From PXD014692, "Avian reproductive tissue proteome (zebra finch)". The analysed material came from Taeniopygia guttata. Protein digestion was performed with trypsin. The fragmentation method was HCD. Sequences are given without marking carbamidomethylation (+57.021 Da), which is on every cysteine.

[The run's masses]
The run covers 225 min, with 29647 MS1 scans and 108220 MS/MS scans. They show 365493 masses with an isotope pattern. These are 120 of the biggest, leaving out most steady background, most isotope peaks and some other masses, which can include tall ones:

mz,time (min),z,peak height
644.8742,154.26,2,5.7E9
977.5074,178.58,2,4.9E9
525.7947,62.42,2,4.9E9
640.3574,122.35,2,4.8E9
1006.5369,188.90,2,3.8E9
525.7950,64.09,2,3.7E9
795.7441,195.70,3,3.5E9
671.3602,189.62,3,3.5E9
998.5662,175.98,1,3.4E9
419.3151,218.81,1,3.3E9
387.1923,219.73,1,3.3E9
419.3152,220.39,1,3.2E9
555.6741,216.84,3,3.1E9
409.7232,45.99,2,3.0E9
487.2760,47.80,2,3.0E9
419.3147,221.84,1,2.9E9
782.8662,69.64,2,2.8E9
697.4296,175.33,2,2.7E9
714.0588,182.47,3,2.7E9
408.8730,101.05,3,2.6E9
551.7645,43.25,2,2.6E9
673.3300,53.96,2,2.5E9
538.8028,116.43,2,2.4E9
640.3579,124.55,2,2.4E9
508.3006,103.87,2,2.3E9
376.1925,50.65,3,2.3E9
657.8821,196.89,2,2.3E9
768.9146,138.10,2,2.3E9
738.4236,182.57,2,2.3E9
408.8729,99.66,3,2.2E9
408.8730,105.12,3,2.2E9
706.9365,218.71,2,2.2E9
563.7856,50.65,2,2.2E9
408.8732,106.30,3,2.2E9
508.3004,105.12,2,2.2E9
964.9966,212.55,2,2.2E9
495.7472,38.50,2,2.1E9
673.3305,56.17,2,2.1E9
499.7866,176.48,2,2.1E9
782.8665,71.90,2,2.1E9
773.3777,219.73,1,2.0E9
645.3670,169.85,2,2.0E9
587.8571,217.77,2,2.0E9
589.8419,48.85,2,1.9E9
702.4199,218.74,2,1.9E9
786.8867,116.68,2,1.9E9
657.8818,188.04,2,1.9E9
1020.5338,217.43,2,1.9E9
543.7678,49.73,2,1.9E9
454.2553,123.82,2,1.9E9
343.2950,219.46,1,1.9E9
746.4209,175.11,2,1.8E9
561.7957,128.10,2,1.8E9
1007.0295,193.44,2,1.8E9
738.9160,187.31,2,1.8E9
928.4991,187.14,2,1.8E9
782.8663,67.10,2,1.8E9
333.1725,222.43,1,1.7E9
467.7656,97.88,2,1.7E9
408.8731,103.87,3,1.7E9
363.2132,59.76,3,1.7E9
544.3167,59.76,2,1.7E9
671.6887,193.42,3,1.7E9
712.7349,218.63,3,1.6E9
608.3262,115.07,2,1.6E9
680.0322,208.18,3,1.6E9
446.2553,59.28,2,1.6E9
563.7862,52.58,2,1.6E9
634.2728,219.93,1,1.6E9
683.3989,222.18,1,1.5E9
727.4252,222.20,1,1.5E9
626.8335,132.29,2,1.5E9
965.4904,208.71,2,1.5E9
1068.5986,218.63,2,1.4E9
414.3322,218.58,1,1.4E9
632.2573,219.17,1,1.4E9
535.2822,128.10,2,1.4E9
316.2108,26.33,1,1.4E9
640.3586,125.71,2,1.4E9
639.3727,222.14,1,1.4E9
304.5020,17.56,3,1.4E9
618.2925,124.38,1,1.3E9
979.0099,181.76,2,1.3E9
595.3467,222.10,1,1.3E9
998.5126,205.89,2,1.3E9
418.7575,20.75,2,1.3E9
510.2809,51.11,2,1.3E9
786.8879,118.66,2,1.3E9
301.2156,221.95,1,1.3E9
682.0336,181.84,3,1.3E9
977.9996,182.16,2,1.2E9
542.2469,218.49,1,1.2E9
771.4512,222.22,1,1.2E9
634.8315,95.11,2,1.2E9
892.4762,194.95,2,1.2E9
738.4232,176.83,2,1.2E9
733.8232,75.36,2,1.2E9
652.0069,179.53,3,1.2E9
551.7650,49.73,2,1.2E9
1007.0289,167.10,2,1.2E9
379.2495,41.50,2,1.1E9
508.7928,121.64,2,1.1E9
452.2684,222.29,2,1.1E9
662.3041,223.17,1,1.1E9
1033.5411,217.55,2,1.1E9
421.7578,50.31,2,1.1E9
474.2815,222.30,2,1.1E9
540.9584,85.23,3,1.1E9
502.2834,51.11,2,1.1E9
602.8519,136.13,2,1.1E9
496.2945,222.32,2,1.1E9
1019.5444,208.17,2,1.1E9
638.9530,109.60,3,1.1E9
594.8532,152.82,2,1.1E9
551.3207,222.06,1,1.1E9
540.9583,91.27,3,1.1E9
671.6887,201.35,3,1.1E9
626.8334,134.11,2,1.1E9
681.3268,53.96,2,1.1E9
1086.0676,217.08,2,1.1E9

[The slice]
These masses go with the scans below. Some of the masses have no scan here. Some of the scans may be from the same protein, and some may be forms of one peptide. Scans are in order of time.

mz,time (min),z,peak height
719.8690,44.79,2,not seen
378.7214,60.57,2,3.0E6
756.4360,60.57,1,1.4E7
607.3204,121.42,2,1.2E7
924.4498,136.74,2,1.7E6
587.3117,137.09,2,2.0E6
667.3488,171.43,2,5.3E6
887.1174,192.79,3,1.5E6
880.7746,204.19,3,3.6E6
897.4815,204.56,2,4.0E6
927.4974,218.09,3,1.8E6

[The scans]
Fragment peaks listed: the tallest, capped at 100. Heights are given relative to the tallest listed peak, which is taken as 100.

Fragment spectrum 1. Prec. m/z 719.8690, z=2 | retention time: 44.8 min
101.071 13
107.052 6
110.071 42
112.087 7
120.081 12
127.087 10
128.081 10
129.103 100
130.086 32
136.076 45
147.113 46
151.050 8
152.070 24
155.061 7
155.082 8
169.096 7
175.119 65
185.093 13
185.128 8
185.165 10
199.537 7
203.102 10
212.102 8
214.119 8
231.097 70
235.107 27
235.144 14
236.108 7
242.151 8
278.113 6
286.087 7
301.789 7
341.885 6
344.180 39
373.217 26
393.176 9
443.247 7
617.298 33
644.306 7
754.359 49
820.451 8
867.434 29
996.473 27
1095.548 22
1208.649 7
Sequences that fit:
#1 TEIVELHAQQDR (firm, 99%)
Source protein: Mitochondrial calcium uniporter regulator 1 (MCUR1, A0A674GKJ7)
What each peak is: imm(Q) (101.07), imm(H) (110.07), imm(R-NH3) (112.09), y1 (175.12), a2 (203.10), b2 (231.10), b3 (344.18), b4 (443.25), y5 (617.30), y6 (754.36), y7 (867.43), y8 (996.47), y9 (1095.55), y10 (1208.65)

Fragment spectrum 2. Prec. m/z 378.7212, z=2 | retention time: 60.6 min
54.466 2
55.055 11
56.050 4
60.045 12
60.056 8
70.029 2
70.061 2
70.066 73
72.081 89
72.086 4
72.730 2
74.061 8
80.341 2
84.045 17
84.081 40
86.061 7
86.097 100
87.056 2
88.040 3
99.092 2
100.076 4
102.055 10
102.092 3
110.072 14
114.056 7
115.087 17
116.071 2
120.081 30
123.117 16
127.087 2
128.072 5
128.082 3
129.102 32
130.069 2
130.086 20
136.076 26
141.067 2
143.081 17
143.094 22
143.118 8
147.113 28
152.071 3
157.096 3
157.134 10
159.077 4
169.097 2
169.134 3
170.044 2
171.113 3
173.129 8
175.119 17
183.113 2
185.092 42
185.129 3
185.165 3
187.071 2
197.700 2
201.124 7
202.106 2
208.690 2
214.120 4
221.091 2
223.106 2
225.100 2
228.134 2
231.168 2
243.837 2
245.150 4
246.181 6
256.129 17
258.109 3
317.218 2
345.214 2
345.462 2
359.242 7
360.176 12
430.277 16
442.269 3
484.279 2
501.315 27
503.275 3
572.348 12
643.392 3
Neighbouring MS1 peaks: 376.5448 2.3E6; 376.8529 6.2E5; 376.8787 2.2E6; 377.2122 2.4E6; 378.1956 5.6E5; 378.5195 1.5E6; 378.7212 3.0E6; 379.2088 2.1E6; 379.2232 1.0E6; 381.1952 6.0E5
Sequences that fit:
#1 (+42.01)-AAAAAALR (firm, 99%)
Source protein: ER membrane protein complex subunit 4 (B5G206)
What each peak is: a1 (86.06), imm(L/I) (86.10), b1 (114.06), a2 (157.10), y1 (175.12), b2 (185.09), internal AAA (214.12), a3 (228.13), b3 (256.13), y3 (359.24), y4 (430.28), y5 (501.32), y6 (572.35), y7 (643.39)

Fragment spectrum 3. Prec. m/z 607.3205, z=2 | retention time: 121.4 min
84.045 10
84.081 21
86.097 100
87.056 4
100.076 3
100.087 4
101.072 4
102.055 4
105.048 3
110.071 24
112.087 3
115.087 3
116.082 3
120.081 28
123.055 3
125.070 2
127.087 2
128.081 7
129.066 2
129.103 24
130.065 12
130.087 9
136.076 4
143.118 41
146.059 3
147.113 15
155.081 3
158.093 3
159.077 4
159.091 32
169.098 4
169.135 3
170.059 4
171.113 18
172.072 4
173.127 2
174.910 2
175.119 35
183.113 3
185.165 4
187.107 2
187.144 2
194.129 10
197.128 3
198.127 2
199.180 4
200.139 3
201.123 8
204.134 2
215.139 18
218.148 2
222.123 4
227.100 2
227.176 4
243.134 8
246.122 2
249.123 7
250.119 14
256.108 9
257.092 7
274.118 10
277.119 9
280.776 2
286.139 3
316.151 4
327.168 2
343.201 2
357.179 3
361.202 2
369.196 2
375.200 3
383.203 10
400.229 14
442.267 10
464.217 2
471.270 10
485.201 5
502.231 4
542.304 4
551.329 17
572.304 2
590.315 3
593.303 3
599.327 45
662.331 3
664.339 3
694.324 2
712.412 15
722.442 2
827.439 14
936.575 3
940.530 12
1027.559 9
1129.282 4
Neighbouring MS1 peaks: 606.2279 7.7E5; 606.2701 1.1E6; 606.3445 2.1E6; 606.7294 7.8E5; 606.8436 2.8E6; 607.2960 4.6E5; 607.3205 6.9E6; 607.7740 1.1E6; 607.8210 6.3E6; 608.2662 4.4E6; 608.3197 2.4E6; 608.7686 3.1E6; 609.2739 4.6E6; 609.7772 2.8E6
Sequences that fit:
#1 WSLDLGAAPGAR (firm, 99%)
Source protein: ER membrane protein complex subunit 4 (B5G206)
What each peak is: imm(L/I) (86.10), internal GA-CO (101.07), imm(R-NH3) (112.09), internal PG-CO (127.09), internal GA (129.07), internal LG-CO (143.12), internal PG (155.08), y1-NH3 (158.09), imm(W) (159.09), internal AP (169.10), internal LG (171.11), internal SL-CO (173.13), y1 (175.12), internal SL-H2O (183.11), internal SL (201.12), a2 (246.12), b2-H2O (256.11), b2 (274.12), internal DLG (286.14), internal SLD (316.15), internal DLGA (357.18), b3-H2O (369.20), y4-NH3 (383.20), y4 (400.23), y5 (471.27), b4 (502.23), y6 (542.30), y7 (599.33), y8 (712.41), y9 (827.44), y10 (940.53), y11 (1027.56)

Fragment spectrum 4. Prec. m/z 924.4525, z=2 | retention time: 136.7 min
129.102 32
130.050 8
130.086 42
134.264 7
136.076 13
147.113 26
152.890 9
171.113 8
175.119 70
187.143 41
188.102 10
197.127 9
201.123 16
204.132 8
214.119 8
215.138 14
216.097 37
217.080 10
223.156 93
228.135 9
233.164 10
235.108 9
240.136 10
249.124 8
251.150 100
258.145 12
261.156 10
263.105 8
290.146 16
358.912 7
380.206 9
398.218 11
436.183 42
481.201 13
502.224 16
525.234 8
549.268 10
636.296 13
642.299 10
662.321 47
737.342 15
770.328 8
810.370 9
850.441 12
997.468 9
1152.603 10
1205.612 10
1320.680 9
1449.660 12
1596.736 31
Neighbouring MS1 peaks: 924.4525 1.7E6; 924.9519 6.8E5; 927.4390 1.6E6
Sequences that fit:
#1 HLFEDQNILTSICEK isolated at M+1 (firm, 99%)
Source protein: Exportin-2 (CSE1L, A0A674HQF7)
What each peak is: y1-H2O (129.10), y1-NH3 (130.09), y1 (147.11), internal LT-CO (187.14), internal LT-H2O (197.13), internal SI (201.12), internal LT (215.14), a2 (223.16), internal NI (228.14), internal LF-CO (233.16), b2 (251.15), y2-H2O (258.15), internal LF (261.16), b3-H2O (380.21), b3 (398.22), y3 (436.18), y4 (549.27), y5 (636.30), b5 (642.30), y6 (737.34), b6 (770.33), y7 (850.44), b8 (997.47), y10 (1205.61), y12 (1449.66), y13 (1596.74)

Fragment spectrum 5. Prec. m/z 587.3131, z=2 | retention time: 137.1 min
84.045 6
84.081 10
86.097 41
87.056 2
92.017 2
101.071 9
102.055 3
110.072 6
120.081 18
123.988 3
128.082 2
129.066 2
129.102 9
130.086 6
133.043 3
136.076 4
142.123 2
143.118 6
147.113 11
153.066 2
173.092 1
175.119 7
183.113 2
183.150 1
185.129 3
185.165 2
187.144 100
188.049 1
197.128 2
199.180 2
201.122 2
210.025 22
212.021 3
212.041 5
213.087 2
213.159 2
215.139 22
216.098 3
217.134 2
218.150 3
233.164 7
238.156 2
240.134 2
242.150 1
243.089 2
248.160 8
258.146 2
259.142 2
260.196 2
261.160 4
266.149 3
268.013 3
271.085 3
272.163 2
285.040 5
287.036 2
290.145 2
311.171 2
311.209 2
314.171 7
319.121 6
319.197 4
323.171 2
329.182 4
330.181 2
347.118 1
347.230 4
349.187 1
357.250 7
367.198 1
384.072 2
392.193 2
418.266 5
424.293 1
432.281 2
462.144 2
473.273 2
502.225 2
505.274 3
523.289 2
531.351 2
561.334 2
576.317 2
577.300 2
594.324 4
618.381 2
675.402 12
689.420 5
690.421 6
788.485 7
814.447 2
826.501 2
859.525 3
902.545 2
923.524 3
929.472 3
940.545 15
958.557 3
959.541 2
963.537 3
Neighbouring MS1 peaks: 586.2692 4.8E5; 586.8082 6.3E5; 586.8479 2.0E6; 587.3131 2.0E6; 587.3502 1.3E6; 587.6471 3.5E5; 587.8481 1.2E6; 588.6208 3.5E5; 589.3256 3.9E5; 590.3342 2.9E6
Sequences that fit:
#1 CWDVALAPLK isolated at M+1 (tentative, 40%)
#2 other (tentative, 60%)
Source protein: ER membrane protein complex subunit 4 (B5G206), if the peptide is right
What each peak is: imm(K-NH3) (84.08), imm(L/I) (86.10), y1-H2O (129.10), y1-NH3 (130.09), a1 (133.04), y1 (147.11), y2 (260.20), a2 (319.12), b2 (347.12), y3 (357.25), b3 (462.14), y8 (826.50)

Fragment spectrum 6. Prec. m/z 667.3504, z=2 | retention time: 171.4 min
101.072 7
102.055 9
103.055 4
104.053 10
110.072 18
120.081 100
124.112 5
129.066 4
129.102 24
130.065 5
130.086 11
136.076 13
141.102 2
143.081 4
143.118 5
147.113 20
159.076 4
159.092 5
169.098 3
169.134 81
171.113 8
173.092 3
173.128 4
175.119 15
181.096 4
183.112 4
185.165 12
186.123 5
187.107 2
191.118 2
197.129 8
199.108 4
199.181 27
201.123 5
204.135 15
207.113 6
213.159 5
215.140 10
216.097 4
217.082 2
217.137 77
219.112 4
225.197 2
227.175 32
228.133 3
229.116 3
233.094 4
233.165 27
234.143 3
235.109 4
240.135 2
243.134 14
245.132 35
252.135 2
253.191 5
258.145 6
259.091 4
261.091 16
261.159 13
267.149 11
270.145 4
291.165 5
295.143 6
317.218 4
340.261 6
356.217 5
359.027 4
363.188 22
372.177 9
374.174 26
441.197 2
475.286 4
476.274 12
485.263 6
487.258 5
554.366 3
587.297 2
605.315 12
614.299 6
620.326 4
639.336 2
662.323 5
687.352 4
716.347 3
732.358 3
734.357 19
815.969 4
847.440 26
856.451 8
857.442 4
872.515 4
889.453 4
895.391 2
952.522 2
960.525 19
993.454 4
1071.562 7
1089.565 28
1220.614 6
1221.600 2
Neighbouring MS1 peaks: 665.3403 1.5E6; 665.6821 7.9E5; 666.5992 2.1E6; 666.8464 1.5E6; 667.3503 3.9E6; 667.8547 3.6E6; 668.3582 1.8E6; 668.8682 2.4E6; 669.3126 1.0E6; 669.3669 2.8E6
Sequences that fit:
#1 LMELLEEISEK (firm, 99%)
Source protein: N-alpha-acetyltransferase 20 (NAA20, B5FY52)
What each peak is: imm(E) (102.06), imm(M) (104.05), y1-H2O (129.10), y1-NH3 (130.09), y1 (147.11), a2 (217.14), b2 (245.13), y2-H2O (258.15), internal ELL (356.22), y3 (363.19), internal LEE (372.18), b3 (374.17), y4 (476.27), internal ELLE (485.26), b4 (487.26), y5 (605.32), y6-H2O (716.35), y6 (734.36), y7 (847.44), y8 (960.53), y9-H2O (1071.56), y9 (1089.57), y10 (1220.61)

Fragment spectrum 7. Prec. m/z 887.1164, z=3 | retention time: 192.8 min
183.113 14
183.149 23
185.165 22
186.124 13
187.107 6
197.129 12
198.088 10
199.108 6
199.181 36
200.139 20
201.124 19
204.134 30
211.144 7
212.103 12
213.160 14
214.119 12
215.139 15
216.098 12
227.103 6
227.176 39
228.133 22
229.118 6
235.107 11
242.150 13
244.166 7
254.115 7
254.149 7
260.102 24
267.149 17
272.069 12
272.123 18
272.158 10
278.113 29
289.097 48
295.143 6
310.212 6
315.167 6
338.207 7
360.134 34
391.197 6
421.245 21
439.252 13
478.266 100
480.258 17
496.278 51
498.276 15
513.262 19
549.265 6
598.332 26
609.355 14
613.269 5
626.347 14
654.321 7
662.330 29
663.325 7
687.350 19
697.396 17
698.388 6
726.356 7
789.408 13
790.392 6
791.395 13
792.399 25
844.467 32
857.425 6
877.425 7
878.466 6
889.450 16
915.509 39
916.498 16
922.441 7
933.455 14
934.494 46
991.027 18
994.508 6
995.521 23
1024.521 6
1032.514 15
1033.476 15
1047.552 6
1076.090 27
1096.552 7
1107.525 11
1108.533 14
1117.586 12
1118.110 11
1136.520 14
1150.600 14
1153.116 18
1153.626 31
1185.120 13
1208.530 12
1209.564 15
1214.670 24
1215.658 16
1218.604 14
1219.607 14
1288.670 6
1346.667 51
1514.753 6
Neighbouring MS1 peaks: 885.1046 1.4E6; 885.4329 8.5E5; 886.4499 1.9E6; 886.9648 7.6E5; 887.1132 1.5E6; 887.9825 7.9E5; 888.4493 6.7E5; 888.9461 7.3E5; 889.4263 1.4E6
Sequences that fit:
#1 CQAM(+15.99)GLLPTRPSDWLAFVTPPQR isolated at M+2 (good, 90%)
Source protein: ER membrane protein complex subunit 4 (B5G206)
What each peak is: b2-NH3 (272.07), b2 (289.10), b3 (360.13), y4-NH3 (480.26), y5 (598.33), internal PTRPSD (654.32), y6 (697.40), b7-CH4SO (726.36), y7 (844.47), y8 (915.51), y16^2 (934.49), y19^2 (1076.09), y21^2 (1185.12), y10 (1214.67)

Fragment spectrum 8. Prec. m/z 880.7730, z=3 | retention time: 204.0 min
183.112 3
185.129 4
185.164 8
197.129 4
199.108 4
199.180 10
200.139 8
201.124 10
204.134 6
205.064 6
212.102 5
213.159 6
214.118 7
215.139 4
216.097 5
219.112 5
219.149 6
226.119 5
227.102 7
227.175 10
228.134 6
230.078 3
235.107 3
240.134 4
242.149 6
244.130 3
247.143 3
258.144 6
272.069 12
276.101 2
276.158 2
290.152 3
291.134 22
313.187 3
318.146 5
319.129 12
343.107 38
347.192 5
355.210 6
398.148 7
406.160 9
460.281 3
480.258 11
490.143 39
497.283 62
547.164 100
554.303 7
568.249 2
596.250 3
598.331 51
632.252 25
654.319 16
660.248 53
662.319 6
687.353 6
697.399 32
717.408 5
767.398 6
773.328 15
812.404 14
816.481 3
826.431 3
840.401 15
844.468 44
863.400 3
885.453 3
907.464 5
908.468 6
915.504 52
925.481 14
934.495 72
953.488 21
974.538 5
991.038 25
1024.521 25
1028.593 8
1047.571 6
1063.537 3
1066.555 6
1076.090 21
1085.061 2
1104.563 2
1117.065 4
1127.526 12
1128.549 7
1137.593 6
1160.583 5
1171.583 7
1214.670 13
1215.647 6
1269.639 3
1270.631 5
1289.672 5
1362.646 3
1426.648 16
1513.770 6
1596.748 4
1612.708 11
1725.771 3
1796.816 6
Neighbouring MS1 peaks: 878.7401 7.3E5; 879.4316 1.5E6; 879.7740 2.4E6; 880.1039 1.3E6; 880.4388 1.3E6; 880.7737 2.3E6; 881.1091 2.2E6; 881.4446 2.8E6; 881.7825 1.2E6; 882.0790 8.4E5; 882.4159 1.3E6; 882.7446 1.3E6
Sequences that fit:
#1 CQ(-17.03)AM(+15.99)GLLPTRPSDWLAFVTPPQR (fair, 75%)
#2 other (speculative, 25%)
Source protein: ER membrane protein complex subunit 4 (B5G206), if the peptide is right
What each peak is: internal VT-H2O (183.11), internal LA (185.13), internal PT (199.11), internal LL-CO (199.18), internal VT (201.12), internal M(+15.99)G (205.06), internal AF (219.11), internal FV-CO (219.15), internal PQ (226.12), internal LL (227.18), internal FV (247.14), b2 (272.07), internal AM(+15.99)G (276.10), internal M(+15.99)GL (318.15), b3 (343.11), internal PTR (355.21), y4-NH3 (480.26), b4 (490.14), y4 (497.28), b5 (547.16), b6-CH4SO (596.25), y5 (598.33), a6 (632.25), internal PTRPSD (654.32), b6 (660.25), y6 (697.40), b7 (773.33), y14-H2O^2 (826.43), y7 (844.47), b15^2 (863.40), y8 (915.50), y16-H2O^2 (925.48), y16^2 (934.50), y17^2 (991.04), y9 (1028.59), y18^2 (1047.57), b10-CH4SO (1063.54), y19^2 (1076.09), b10 (1127.53), b11-CH4SO (1160.58), y10 (1214.67), b13-CH4SO (1362.65), b13 (1426.65), y13 (1513.77), b14 (1612.71)

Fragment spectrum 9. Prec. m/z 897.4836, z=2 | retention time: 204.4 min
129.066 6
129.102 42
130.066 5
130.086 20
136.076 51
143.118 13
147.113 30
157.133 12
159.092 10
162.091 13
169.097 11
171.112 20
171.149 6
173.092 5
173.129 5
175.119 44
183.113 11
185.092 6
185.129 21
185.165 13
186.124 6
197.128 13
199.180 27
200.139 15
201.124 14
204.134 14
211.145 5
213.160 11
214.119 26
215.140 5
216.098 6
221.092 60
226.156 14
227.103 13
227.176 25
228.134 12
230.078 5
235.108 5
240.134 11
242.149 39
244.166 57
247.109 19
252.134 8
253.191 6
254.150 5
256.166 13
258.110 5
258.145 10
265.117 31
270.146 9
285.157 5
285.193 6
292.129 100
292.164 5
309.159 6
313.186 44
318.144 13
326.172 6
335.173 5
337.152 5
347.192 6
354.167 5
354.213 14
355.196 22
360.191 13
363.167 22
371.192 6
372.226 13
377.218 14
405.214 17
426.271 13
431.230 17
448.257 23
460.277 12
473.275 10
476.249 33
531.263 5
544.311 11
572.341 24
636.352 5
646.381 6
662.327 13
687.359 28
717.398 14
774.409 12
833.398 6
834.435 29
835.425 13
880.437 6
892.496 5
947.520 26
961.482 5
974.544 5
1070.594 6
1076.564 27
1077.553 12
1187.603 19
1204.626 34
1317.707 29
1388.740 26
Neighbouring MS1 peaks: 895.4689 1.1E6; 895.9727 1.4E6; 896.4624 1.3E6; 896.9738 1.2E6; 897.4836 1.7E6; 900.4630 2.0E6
Sequences that fit:
#1 YGALALQEIFDSIQPK isolated at M+1 (firm, 99%)
Source protein: Exportin-2 (CSE1L, A0A674HQF7)
What each peak is: internal GA (129.07), y1-H2O (129.10), y1-NH3 (130.09), imm(Y) (136.08), y1 (147.11), internal AL-CO (157.13), internal SI-CO (173.13), internal SI-H2O (183.11), internal AL (185.13), internal SI (201.12), b2 (221.09), y2-H2O (226.16), internal LQ (242.15), y2 (244.17), internal ALA (256.17), internal QE (258.11), b3 (292.13), internal ALQ (313.19), y3-H2O (354.21), y3-NH3 (355.20), internal LQE (371.19), y3 (372.23), a4 (377.22), b4 (405.21), internal LALQ (426.27), a5 (448.26), b5 (476.25), y5 (572.34), b7 (717.40), y7 (834.44), y8 (947.52), y9 (1076.56), y10-NH3 (1187.60), y10 (1204.63), y11 (1317.71), y12 (1388.74)

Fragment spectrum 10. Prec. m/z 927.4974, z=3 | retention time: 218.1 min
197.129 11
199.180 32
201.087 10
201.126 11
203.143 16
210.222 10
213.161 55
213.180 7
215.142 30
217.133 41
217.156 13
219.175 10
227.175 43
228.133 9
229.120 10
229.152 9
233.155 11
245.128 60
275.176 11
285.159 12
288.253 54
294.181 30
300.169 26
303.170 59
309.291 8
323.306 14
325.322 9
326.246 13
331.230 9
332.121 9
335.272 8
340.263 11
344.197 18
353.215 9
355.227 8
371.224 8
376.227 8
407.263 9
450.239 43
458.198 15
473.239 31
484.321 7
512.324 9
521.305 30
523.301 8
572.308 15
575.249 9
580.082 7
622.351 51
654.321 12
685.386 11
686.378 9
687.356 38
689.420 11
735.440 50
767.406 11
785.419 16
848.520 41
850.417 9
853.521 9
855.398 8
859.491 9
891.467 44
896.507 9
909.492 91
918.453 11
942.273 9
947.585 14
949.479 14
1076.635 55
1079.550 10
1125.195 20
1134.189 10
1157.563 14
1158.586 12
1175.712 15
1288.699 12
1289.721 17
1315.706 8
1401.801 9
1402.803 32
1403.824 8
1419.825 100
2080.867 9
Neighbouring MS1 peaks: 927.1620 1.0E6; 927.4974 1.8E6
Sequences that fit:
#1 GTNNATLITAAEMAPFVEVLLTNLFK isolated at M+2 (firm, 99%)
Source protein: Exportin-2 (CSE1L, A0A674HQF7)
What each peak is: a3 (245.13), y2 (294.18), y5-NH3^2 (303.17), internal PFV (344.20), y3 (407.26), b5 (458.20), internal PFVE (473.24), y4 (521.31), internal PFVEV (572.31), y5 (622.35), b7-H2O (654.32), internal PFVEVL (685.39), y6 (735.44), b8-H2O (767.41), b8 (785.42), y7 (848.52), y8 (947.59), y9 (1076.64), b12 (1157.56), y10 (1175.71), y12-H2O (1401.80), y12-NH3 (1402.80), y12 (1419.83)

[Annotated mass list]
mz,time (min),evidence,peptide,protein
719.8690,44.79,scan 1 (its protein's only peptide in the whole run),TEIVELHAQQDR,MCUR1 (rests on one peptide)
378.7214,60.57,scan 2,(+42.01)-AAAAAALR,ER membrane protein complex subunit 4 (B5G206)
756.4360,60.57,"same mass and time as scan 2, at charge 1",(+42.01)-AAAAAALR,ER membrane protein complex subunit 4 (B5G206)
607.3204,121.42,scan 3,WSLDLGAAPGAR,ER membrane protein complex subunit 4 (B5G206)
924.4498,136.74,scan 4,HLFEDQNILTSICEK isolated at M+1,CSE1L
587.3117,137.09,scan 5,CWDVALAPLK isolated at M+1 (only a guess),"ER membrane protein complex subunit 4 (B5G206), if the peptide is right"
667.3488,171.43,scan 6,LMELLEEISEK,NAA20
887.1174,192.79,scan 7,CQAM(+15.99)GLLPTRPSDWLAFVTPPQR isolated at M+2,ER membrane protein complex subunit 4 (B5G206)
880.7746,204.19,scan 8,CQ(-17.03)AM(+15.99)GLLPTRPSDWLAFVTPPQR (uncertain),"ER membrane protein complex subunit 4 (B5G206), if the peptide is right"
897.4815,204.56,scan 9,YGALALQEIFDSIQPK isolated at M+1,CSE1L
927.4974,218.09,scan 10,GTNNATLITAAEMAPFVEVLLTNLFK isolated at M+2,CSE1L

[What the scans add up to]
- Scans 2, 3 and 7: 3 peptides of ER membrane protein complex subunit 4 (B5G206). These scans cover residues 2-9, 15-26 and 143-165 of its 175 residues. Scans 5 and 8 may belong here too.
- Scans 4, 9 and 10: 3 peptides of Exportin-2 (CSE1L, A0A674HQF7). These scans cover residues 339-353, 541-566 and 808-823 of its 978 residues.